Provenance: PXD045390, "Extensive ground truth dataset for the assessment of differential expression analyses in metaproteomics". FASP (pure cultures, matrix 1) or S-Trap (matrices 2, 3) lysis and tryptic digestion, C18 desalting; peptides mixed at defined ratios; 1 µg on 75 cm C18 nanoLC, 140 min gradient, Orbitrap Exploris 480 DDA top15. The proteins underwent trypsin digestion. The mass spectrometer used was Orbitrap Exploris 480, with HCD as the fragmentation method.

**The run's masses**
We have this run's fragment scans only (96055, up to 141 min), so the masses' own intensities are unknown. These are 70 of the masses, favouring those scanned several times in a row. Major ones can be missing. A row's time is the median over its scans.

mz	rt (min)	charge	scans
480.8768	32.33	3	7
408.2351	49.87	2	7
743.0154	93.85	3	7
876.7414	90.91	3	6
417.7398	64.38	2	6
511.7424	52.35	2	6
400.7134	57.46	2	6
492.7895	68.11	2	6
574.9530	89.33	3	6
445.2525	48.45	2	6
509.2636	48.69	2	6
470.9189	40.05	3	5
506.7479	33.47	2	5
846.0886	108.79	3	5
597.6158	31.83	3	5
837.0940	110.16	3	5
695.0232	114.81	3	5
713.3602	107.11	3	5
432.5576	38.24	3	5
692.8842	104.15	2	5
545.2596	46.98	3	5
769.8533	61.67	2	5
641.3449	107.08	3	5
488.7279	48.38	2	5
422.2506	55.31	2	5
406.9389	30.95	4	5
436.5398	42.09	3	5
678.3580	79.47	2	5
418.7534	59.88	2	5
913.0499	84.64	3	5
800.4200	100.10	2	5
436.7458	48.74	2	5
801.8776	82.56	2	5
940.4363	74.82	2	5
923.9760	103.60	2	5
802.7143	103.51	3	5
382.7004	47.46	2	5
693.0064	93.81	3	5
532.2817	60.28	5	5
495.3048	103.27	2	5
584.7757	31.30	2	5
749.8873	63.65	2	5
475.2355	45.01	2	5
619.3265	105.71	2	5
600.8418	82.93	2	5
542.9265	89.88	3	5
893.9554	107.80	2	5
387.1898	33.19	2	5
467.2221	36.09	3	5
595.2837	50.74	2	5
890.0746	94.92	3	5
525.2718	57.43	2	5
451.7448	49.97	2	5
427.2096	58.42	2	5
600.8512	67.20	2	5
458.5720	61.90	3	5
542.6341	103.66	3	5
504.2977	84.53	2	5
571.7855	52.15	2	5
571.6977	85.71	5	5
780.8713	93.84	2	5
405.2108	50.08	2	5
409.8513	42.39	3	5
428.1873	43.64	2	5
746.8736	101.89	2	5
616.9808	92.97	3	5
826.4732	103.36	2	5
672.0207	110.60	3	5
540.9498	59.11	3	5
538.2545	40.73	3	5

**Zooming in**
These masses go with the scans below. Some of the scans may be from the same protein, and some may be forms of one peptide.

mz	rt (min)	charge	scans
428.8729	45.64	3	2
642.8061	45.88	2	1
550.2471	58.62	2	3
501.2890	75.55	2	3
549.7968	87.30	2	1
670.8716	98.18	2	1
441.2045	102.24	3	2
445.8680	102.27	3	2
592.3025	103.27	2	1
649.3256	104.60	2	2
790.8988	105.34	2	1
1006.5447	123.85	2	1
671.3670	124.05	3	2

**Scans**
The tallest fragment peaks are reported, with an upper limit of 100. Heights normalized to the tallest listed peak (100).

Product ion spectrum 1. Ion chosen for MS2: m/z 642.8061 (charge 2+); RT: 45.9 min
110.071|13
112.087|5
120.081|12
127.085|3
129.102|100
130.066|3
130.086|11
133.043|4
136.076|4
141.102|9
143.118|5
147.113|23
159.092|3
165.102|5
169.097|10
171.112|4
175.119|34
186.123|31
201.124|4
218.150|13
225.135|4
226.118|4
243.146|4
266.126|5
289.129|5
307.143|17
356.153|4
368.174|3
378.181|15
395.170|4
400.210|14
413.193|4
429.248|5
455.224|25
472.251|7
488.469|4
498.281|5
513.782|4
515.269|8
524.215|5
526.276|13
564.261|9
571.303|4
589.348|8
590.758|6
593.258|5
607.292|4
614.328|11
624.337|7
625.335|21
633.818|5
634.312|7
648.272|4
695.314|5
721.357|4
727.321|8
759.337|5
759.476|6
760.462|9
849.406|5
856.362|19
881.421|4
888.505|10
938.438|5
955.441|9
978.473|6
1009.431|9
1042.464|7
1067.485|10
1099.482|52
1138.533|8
Candidate peptides:
1. GKGSVEYWAC[+57.0215]K	99%
Source protein: Large ribosomal subunit protein uL16 (rplP, Q1MID4, Rhizobium johnstonii)
Fragment assignments: 129.102 y1-H2O, 130.086 y1-NH3, 133.043 immonium C(cam), 136.076 immonium Y, 147.113 y1, 159.092 immonium W, 169.097 b2-NH3, 186.123 b2, 225.135 b3-H2O, 226.118 b3-NH3, 243.146 b3, 307.143 y2, 378.181 y3, 429.248 b5, 564.261 y4, 721.357 b7, 727.321 y5, 856.362 y6, 955.441 y7, 978.473 b9, 1042.464 y8, 1099.482 y9

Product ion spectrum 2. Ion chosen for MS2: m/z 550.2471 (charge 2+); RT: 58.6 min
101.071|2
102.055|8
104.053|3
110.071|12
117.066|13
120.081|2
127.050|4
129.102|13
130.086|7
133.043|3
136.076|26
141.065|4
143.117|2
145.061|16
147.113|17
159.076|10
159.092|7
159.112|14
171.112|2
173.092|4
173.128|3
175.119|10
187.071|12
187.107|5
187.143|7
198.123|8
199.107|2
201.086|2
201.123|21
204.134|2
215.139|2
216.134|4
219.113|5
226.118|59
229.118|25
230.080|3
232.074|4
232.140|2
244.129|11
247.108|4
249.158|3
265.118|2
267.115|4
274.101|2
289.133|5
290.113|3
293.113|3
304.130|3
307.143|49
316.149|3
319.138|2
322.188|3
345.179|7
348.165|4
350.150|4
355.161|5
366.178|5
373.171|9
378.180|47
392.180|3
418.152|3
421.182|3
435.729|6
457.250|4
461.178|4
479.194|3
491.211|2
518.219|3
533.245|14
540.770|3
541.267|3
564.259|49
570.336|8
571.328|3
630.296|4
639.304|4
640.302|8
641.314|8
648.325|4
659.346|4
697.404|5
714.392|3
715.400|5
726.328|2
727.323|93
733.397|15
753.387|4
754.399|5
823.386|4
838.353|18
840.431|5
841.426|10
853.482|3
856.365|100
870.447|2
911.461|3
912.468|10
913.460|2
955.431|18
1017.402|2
Compared with scan 1, this peptide measures about 185.12 Da lighter. Recurring here: that scan's y1, y2, y3, y4, y5, y6 and y7. Shifted by that mass: that scan's b5 to 244.129 (b3 here).
Candidate peptides:
1. GSVEYWAC[+57.0215]K	99%
Source protein: Large ribosomal subunit protein uL16 (rplP, Q1MID4, Rhizobium johnstonii)
Fragment assignments: 102.055 immonium E, 117.066 a2, 127.050 b2-H2O, 129.102 y1-H2O, 130.086 y1-NH3, 133.043 immonium C(cam), 136.076 immonium Y, 145.061 b2, 147.113 y1, 159.092 immonium W, 159.112 SV-CO internal, 187.107 SV internal, 201.123 VE-CO internal, 216.134 a3, 226.118 b3-H2O, 229.118 VE internal, 232.074 AC[+57.0215] internal, 244.129 b3, 265.118 EY-CO internal, 289.133 y2-H2O, 290.113 y2-NH3, 293.113 EY internal, 307.143 y2, 316.149 SVE internal, 345.179 a4, 350.150 YW internal, 355.161 b4-H2O, 373.171 b4, 378.180 y3, 392.180 VEY internal, 418.152 WAC[+57.0215] internal, 461.178 EYW-H2O internal, 479.194 EYW internal, 518.219 b5-H2O, 564.259 y4, 727.323 y5, 838.353 y6-H2O, 856.365 y6, 955.431 y7

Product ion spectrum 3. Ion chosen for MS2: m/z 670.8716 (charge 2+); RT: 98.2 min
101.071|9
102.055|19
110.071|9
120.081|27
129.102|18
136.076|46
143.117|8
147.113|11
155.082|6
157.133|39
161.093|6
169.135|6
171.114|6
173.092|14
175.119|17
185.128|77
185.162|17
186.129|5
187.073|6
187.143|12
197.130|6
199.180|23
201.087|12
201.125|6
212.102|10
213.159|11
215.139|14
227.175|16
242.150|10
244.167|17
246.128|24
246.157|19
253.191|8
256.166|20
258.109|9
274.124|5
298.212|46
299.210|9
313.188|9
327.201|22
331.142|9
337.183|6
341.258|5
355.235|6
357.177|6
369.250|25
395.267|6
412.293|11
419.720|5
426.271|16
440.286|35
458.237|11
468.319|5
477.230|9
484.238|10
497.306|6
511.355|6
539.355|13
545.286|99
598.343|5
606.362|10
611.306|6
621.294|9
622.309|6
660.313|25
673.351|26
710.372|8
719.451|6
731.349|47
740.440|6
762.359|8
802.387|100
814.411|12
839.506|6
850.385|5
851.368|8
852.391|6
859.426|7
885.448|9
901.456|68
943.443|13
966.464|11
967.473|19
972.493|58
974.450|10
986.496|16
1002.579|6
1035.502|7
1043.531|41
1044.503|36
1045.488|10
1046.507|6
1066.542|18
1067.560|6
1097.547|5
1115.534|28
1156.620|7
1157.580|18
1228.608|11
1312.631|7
Candidate peptides:
1. ALLAAVAADPLC[+57.0215]R	99%
Source protein: Salicylate hydroxylase (RL2206, Q1MH69, Rhizobium johnstonii)
Fragment assignments: 143.117 AV-CO internal, 157.133 a2, 171.114 AV internal, 175.119 y1, 185.128 b2, 187.073 AD internal, 199.180 LL-CO internal, 227.175 LL internal, 242.150 AAV internal, 246.128 LC[+57.0215]-CO internal, 256.166 LAA internal, 258.109 AAD internal, 274.124 LC[+57.0215] internal, 298.212 b3, 313.188 AAVA internal, 355.235 LAAV internal, 357.177 y6-H2O++, 369.250 b4, 412.293 a5, 440.286 b5, 539.355 b6, 545.286 y4, 660.313 y5, 731.349 y6, 802.387 y7, 901.456 y8, 972.493 y9, 1043.531 y10, 1156.620 y11

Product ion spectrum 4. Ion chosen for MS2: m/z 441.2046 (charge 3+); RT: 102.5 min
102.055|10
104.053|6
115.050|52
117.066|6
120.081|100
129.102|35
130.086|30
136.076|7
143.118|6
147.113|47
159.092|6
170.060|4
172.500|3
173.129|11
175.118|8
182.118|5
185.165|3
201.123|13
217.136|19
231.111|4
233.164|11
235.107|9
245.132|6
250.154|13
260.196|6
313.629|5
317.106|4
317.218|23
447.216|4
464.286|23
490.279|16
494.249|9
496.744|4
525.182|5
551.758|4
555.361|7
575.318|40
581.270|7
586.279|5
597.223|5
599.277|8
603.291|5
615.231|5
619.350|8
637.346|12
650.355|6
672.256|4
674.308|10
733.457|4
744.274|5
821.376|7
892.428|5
Candidate peptides:
1. GGSDLAFGEFGLK plus an aluminium ion in place of three protons (+23.958 Da), site not determined	90%
Source protein: Large ribosomal subunit protein uL16 (rplP, Q1MID4, Rhizobium johnstonii)
Fragment assignments: 115.050 b2, 120.081 immonium F, 129.102 y1-H2O, 130.086 y1-NH3, 147.113 y1, 260.196 y2, 317.106 b4, 317.218 y3, 464.286 y4, 494.249 y9-H2O++, 551.758 y10-H2O++, 599.277 y5-H2O, 674.308 y6, 821.376 y7

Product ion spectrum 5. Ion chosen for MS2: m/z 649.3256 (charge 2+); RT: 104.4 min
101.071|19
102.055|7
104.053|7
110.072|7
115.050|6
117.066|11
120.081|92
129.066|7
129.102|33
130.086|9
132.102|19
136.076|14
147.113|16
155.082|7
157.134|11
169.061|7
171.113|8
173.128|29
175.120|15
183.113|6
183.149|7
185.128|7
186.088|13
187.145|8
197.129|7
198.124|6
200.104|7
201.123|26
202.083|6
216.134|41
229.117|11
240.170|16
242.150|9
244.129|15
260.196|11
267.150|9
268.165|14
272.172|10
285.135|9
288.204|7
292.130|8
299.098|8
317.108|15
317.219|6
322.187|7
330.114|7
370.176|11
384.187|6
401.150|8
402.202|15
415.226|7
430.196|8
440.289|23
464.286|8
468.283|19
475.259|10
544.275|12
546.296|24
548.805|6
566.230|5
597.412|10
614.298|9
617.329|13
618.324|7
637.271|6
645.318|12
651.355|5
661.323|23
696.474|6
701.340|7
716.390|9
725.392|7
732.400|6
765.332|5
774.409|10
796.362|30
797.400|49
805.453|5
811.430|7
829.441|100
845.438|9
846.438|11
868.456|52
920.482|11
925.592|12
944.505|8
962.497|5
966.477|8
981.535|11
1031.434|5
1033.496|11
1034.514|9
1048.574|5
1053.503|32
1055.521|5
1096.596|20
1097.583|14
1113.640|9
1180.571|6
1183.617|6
Against scan 4, this peptide measures about 23.96 Da lighter. Recurring here: that scan's b2, b4, y1, y2, y3 and y4.
Candidate peptides:
1. GGSDLAFGEFGLK	99%
Source protein: Large ribosomal subunit protein uL16 (rplP, Q1MID4, Rhizobium johnstonii)
Fragment assignments: 102.055 immonium E, 115.050 b2, 120.081 immonium F, 129.102 y1-H2O, 130.086 y1-NH3, 147.113 y1, 202.083 b3, 260.196 y2, 299.098 b4-H2O, 317.108 b4, 317.219 y3, 430.196 b5, 464.286 y4, 868.456 y8, 981.535 y9, 1183.617 y11
Apparently also in the isolation window: ALGMQTVLLVPR (2+, m/z 649.39): 175.120 y1, 185.128 b2, 242.150 b3, 272.172 y2, 597.412 y5, 696.474 y6, 1113.640 y10

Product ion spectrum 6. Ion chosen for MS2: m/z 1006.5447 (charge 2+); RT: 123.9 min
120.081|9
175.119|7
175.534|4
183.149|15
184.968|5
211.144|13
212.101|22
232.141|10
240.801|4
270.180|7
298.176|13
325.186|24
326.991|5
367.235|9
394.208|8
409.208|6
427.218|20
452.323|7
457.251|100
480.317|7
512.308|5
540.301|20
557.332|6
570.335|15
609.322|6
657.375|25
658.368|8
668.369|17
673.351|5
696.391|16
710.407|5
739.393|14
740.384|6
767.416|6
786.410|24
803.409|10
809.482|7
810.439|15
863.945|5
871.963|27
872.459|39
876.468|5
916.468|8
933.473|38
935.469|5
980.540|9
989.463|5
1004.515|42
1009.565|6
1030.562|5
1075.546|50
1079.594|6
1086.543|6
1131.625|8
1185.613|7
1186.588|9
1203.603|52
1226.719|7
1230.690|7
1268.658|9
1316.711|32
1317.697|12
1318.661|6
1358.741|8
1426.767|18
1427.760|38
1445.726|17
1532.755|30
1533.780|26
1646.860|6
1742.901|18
Candidate peptides:
1. VGIPLSEIQAAFESLPQGR	99%
Source protein: Transcriptional regulator (RL4397, Q1MB01, Rhizobium johnstonii)
Fragment assignments: 120.081 immonium F, 175.119 y1, 183.149 IP-CO internal, 211.144 IP internal, 232.141 y2, 270.180 b3, 298.176 PLS internal, 367.235 b4, 427.218 PLSE internal, 452.323 a5, 457.251 y4, 480.317 b5, 540.301 PLSEI internal, 570.335 y5, 657.375 y6, 696.391 b7, 786.410 y7, 809.482 b8, 871.963 y16++, 872.459 y16++ M+1, 916.468 y8-NH3, 933.473 y8, 1004.515 y9, 1075.546 y10, 1079.594 b11, 1185.613 y11-H2O, 1186.588 y11-NH3, 1203.603 y11, 1316.711 y12, 1445.726 y13, 1532.755 y14, 1742.901 y16

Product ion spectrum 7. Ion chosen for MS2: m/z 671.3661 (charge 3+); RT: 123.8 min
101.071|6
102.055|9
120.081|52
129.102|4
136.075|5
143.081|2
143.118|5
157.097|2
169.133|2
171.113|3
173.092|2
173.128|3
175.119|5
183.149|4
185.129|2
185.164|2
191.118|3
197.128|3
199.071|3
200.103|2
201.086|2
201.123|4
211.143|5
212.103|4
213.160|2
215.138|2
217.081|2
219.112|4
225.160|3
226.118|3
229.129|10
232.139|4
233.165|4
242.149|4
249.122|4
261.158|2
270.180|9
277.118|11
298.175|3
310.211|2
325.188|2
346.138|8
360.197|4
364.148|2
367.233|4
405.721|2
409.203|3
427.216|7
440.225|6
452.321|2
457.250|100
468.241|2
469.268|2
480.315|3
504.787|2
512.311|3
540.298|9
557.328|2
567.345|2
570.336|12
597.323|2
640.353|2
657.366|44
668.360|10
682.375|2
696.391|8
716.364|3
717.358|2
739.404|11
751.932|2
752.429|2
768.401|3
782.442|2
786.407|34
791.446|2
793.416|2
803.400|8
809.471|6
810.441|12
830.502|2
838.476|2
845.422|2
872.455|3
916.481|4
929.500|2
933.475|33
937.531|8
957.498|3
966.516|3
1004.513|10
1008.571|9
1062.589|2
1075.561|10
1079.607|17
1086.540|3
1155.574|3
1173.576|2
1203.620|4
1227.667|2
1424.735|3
Same neutral mass as scan 6, in a different charge state and at about the same time. Recurring here: that scan's y1, y2, y4, y5, y6, y7, y8 and y9.
Candidate peptides:
1. VGIPLSEIQAAFESLPQGR	99%
Source protein: Transcriptional regulator (RL4397, Q1MB01, Rhizobium johnstonii)
Fragment assignments: 101.071 immonium Q, 102.055 immonium E, 120.081 immonium F, 129.102 a2, 143.081 AA internal, 143.118 GI-CO internal, 157.097 b2, 171.113 GI internal, 173.128 LS-CO internal, 175.119 y1, 183.149 IP-CO internal, 191.118 AF-CO internal, 199.071 SE-H2O internal, 200.103 QA internal, 201.123 LS internal, 211.143 IP internal, 217.081 SE internal, 219.112 AF internal, 226.118 PQ internal, 229.129 y4++, 232.139 y2, 242.149 IQ internal, 249.122 FE-CO internal, 270.180 b3, 277.118 FE internal, 298.175 PLS internal, 346.138 FES-H2O internal, 360.197 y3, 364.148 FES internal, 367.233 b4, 427.216 PLSE internal, 440.225 y4-NH3, 452.321 a5, 457.250 y4, 480.315 b5, 540.298 PLSEI internal, 567.345 b6, 570.336 y5, 657.366 y6, 668.360 PLSEIQ internal, 696.391 b7, 768.401 y7-H2O, 786.407 y7, 809.471 b8, 933.475 y8, 937.531 b9, 1004.513 y9, 1008.571 b10, 1062.589 b11-NH3, 1079.607 b11, 1424.735 b14-H2O

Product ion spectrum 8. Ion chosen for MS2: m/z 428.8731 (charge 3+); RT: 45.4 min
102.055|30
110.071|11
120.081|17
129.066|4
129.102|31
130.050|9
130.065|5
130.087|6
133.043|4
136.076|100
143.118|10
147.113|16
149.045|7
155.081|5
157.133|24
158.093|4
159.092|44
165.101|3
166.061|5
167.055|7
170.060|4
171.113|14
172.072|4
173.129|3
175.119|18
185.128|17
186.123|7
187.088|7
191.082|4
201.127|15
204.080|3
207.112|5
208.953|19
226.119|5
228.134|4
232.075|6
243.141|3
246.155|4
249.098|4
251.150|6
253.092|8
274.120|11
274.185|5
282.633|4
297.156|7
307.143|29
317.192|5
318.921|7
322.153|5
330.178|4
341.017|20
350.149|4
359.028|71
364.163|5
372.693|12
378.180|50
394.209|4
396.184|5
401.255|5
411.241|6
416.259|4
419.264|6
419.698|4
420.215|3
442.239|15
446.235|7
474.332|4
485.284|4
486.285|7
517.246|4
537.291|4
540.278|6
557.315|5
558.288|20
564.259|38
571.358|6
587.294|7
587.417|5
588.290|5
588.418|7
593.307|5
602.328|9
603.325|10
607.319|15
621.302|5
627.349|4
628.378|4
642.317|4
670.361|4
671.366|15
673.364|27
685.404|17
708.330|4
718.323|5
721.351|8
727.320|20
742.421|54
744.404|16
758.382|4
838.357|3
The same neutral mass as scan 1, in a different charge state and at about the same time. Shared peaks include that scan's b2, b7, y1, y2, y3, y4 and y5.
Candidate peptides:
1. GKGSVEYWAC[+57.0215]K	99%
Source protein: Large ribosomal subunit protein uL16 (rplP, Q1MID4, Rhizobium johnstonii)
Fragment assignments: 102.055 immonium E, 129.102 y1-H2O, 130.087 y1-NH3, 133.043 immonium C(cam), 136.076 immonium Y, 147.113 y1, 159.092 immonium W, 186.123 b2, 226.119 b3-NH3, 274.120 y4-NH3++, 282.633 y4++, 307.143 y2, 330.178 b4, 364.163 y5++, 378.180 y3, 540.278 b6-H2O, 558.288 b6, 564.259 y4, 721.351 b7, 727.320 y5, 838.357 y6-H2O
Apparently also in the isolation window: IGGGPTVVR (2+, m/z 428.26): 171.113 b2, 175.119 y1, 228.134 b3, 274.185 y2, 571.358 y5, 628.378 y6, 742.421 y8

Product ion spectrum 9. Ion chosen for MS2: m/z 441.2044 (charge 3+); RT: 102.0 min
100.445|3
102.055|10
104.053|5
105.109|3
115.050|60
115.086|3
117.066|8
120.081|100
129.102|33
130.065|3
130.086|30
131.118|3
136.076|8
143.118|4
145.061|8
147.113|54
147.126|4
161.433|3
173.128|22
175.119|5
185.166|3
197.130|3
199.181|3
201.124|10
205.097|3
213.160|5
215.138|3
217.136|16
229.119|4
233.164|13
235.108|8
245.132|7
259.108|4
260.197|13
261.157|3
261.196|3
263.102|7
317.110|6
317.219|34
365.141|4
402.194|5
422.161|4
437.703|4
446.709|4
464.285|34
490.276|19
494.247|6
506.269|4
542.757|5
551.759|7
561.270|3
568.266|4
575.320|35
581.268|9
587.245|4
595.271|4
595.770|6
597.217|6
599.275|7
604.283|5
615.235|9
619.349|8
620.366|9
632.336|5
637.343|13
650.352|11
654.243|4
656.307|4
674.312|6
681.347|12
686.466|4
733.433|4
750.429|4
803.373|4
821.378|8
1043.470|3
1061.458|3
The same precursor as scan 4 and at about the same time. The peaks in common include scan 4's b2, b4, y1, y2, y3, y4, y6 and y7.
Candidate peptides:
1. GGSDLAFGEFGLK and an aluminium ion in place of three protons (+23.958 Da), position not fixed by the fragments	90%
Source protein: Large ribosomal subunit protein uL16 (rplP, Q1MID4, Rhizobium johnstonii)
Fragment assignments: 115.050 b2, 117.066 GS-CO internal, 120.081 immonium F, 129.102 y1-H2O, 130.086 y1-NH3, 145.061 GS internal, 147.113 y1, 201.124 DL-CO internal, 205.097 FG internal, 229.119 DL internal, 260.197 y2, 317.110 b4, 317.219 y3, 437.703 y8-H2O++, 446.709 y8++, 464.285 y4, 494.247 y9-H2O++, 551.759 y10-H2O++, 595.271 y11-H2O++, 595.770 y11-NH3++, 599.275 y5-H2O, 604.283 y11++, 656.307 y6-H2O, 674.312 y6, 803.373 y7-H2O, 821.378 y7

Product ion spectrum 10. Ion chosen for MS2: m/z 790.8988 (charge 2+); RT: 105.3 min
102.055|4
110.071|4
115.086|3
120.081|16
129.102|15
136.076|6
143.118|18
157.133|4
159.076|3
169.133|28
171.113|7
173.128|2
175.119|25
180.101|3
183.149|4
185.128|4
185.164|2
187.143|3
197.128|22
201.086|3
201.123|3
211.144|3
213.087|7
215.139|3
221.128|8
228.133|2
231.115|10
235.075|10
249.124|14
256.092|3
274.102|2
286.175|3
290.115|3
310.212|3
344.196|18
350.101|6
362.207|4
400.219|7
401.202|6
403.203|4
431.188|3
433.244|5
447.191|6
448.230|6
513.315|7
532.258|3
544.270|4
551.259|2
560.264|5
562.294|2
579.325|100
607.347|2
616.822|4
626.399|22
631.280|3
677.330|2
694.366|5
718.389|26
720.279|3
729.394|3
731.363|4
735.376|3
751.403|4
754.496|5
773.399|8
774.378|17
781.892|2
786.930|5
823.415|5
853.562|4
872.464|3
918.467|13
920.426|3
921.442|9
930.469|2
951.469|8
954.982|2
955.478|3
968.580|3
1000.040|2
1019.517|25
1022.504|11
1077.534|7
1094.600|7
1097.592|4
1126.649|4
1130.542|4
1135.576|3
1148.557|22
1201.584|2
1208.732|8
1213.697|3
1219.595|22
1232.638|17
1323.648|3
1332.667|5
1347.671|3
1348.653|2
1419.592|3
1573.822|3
Candidate peptides:
1. FTIAETEAPAFLDR	99%
Source protein: Salicylate hydroxylase (RL2206, Q1MH69, Rhizobium johnstonii)
Fragment assignments: 102.055 immonium E, 120.081 immonium F, 175.119 y1, 221.128 a2, 231.115 b2-H2O, 249.124 b2, 286.175 TIA internal, 344.196 b3-H2O, 362.207 b3, 433.244 b4, 718.389 y6, 781.892 precursor-H2O++, 918.467 y8, 1019.517 y9, 1130.542 y10-H2O, 1148.557 y10, 1201.584 y11-H2O, 1219.595 y11, 1332.667 y12
Apparently also in the isolation window: AVPVIC[+57.0215]FC[+57.0215]SHMDTAPDFSGTDVKPQIIR (4+, m/z 791.13): 171.113 b2, 626.399 y5, 754.496 y6, 853.562 y7, 1213.697 y11

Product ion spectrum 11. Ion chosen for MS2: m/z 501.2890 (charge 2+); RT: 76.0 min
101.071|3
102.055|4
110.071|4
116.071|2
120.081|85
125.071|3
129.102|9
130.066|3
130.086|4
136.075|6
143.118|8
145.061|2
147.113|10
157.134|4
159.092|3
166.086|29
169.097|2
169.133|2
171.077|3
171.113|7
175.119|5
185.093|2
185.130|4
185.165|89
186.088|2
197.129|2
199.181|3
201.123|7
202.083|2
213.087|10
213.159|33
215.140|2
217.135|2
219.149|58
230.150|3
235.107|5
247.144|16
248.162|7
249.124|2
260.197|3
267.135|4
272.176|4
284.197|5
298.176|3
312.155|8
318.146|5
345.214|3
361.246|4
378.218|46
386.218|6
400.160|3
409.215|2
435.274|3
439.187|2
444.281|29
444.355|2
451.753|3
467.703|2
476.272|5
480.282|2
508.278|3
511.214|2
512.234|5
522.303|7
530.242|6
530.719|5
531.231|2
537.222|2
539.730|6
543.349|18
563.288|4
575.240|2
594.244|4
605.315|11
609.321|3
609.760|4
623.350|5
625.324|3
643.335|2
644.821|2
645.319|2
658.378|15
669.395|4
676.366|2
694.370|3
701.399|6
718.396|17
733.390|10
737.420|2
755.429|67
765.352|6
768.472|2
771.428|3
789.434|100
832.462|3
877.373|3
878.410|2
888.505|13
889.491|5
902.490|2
Candidate peptides:
1. VFPDVPVTK	99%
Source protein: Large ribosomal subunit protein uL16 (rplP, Q1MID4, Rhizobium johnstonii)
Fragment assignments: 120.081 immonium F, 129.102 y1-H2O, 130.086 y1-NH3, 147.113 y1, 219.149 a2, 230.150 y2-H2O, 247.144 b2, 248.162 y2, 272.176 y5++, 298.176 PVT internal, 312.155 PDV internal, 378.218 y7++, 444.281 y4, 451.753 y8++, 508.278 PDVPV internal, 543.349 y5, 609.321 PDVPVT internal, 658.378 y6, 737.420 y7-H2O, 755.429 y7, 902.490 y8
Apparently also in the isolation window: DFHHGPWGSGASTF (3+, m/z 501.55): 166.086 y1, 267.135 y2, 400.160 b3, 537.222 b4, 594.244 b5, 877.373 b7

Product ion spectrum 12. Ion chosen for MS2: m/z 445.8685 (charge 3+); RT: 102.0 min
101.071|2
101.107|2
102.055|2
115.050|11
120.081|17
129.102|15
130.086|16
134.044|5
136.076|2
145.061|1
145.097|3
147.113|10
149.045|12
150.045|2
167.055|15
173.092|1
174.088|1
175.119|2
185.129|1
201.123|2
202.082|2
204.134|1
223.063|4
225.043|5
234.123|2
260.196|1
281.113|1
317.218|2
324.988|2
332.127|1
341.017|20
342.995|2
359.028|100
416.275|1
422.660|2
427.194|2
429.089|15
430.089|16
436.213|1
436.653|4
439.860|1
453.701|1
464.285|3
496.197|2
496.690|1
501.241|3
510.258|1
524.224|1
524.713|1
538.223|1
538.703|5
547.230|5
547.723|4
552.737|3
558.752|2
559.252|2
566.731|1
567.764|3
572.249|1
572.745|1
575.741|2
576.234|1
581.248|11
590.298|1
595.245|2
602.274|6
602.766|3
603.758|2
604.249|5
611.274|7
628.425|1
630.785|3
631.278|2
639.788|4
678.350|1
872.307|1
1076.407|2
Relative to scan 5, this peptide measures about 37.95 Da heavier. Recurring here: scan 5's b2, b3, y1, y2, y3 and y4.
Candidate peptides:
1. GGSDLAFGEFGLK + a calcium ion in place of two protons (+37.947 Da) (site open)	90%
Source protein: Large ribosomal subunit protein uL16 (rplP, Q1MID4, Rhizobium johnstonii)
Fragment assignments: 101.107 immonium K, 115.050 b2, 120.081 immonium F, 129.102 y1-H2O, 130.086 y1-NH3, 147.113 y1, 174.088 a3, 202.082 b3, 260.196 y2, 317.218 y3, 439.860 precursor-H2O+++, 453.701 y8++, 464.285 y4, 501.241 y9-H2O++, 558.752 y10-H2O++, 559.252 y10-NH3++, 567.764 y10++, 602.274 y11-H2O++, 602.766 y11-NH3++, 611.274 y11++, 630.785 y12-H2O++, 631.278 y5, 639.788 y12++, 872.307 b9, 1076.407 b11

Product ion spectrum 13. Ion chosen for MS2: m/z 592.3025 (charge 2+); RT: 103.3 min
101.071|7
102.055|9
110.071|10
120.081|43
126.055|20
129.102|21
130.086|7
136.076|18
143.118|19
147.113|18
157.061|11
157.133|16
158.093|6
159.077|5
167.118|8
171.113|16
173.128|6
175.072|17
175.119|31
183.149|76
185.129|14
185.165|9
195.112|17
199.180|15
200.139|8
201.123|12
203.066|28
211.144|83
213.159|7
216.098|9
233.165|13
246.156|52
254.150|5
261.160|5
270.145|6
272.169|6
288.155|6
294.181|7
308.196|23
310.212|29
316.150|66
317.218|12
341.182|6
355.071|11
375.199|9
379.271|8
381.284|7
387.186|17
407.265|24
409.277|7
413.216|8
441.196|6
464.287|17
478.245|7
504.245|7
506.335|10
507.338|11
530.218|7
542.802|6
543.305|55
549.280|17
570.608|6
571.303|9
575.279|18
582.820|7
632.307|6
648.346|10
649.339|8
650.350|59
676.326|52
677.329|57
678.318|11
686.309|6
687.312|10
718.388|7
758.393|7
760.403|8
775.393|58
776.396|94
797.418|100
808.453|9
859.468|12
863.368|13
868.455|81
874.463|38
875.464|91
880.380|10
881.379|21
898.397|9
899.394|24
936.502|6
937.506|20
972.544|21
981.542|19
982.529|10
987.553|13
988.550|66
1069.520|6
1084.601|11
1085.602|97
Relative to scan 5, this peptide measures about 114.05 Da lighter. Shared peaks include scan 5's y1, y3, y4, y8 and y9. Moved by the same mass: that scan's b4 to 203.066 (b2 here), b5 to 316.150 (b3 here).
Candidate peptides:
1. SDLAFGEFGLK	99%
Source protein: Large ribosomal subunit protein uL16 (rplP, Q1MID4, Rhizobium johnstonii)
Fragment assignments: 102.055 immonium E, 120.081 immonium F, 129.102 y1-H2O, 130.086 y1-NH3, 147.113 y1, 175.072 a2, 203.066 b2, 288.155 a3, 316.150 b3, 317.218 y3, 387.186 b4, 464.287 y4, 650.350 y6, 797.418 y7, 868.455 y8, 981.542 y9

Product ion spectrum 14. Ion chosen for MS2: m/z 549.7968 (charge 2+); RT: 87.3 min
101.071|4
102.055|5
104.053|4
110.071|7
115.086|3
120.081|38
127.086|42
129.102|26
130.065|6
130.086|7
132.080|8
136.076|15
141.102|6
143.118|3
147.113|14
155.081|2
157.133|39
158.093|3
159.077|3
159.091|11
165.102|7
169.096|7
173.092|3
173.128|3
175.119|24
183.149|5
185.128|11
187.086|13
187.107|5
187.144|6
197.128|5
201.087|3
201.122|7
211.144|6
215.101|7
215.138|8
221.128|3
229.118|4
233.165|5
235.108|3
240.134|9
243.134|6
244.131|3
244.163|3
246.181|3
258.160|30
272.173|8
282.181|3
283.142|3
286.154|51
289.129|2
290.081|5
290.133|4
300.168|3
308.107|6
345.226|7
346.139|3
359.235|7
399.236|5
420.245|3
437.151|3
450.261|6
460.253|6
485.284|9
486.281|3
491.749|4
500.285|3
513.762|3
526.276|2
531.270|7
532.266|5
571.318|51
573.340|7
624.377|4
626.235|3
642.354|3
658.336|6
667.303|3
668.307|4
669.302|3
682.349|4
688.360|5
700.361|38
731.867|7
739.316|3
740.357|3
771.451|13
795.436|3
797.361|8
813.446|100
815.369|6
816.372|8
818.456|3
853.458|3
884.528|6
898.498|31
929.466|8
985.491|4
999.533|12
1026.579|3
Candidate peptides:
1. VWLEPDAIR	90%
Source protein: Salicylate hydroxylase (RL2206, Q1MH69, Rhizobium johnstonii)
Fragment assignments: 102.055 immonium E, 158.093 y1-NH3, 159.091 immonium W, 175.119 y1, 258.160 a2, 286.154 b2, 359.235 y3, 399.236 b3, 491.749 y8-NH3++, 571.318 y5, 682.349 y6-H2O, 700.361 y6, 740.357 b6, 795.436 y7-H2O, 813.446 y7, 999.533 y8
Apparently also in the isolation window: AIFC[+57.0215]EKPIDLDVAR (3+, m/z 549.62): 185.128 b2, 345.226 y3, 460.253 y4, 688.360 y6, 898.498 y8

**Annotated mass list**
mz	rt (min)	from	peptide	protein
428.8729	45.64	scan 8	GKGSVEYWAC[+57.0215]K	rplP
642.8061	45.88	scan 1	GKGSVEYWAC[+57.0215]K	rplP
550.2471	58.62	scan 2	GSVEYWAC[+57.0215]K	rplP
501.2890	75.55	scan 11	VFPDVPVTK	rplP
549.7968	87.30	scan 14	VWLEPDAIR	Salicylate hydroxylase (Q1MH69)
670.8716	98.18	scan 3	ALLAAVAADPLC[+57.0215]R	Salicylate hydroxylase (Q1MH69)
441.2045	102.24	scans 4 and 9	GGSDLAFGEFGLK, carrying an aluminium ion in place of three protons (+23.958 Da) at an undetermined site	rplP
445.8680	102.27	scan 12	GGSDLAFGEFGLK, carrying a calcium ion in place of two protons (+37.947 Da) at an undetermined site	rplP
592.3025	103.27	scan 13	SDLAFGEFGLK	rplP
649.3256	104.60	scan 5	GGSDLAFGEFGLK	rplP
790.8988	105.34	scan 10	FTIAETEAPAFLDR	Salicylate hydroxylase (Q1MH69)
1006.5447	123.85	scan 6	VGIPLSEIQAAFESLPQGR	Transcriptional regulator (Q1MB01)
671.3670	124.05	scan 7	VGIPLSEIQAAFESLPQGR	Transcriptional regulator (Q1MB01)

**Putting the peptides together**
- Scans 1, 2, 4, 5, 8, 9, 11, 12 and 13: 5 peptides of Large ribosomal subunit protein uL16 (rplP, Q1MID4, Rhizobium johnstonii). These scans cover residues 23-35, 68-76 and 86-96 of its 137 residues.
- Scans 3, 10 and 14: 3 peptides of Salicylate hydroxylase (RL2206, Q1MH69, Rhizobium johnstonii). These scans cover residues 67-75, 113-125 and 176-189 of its 384 residues.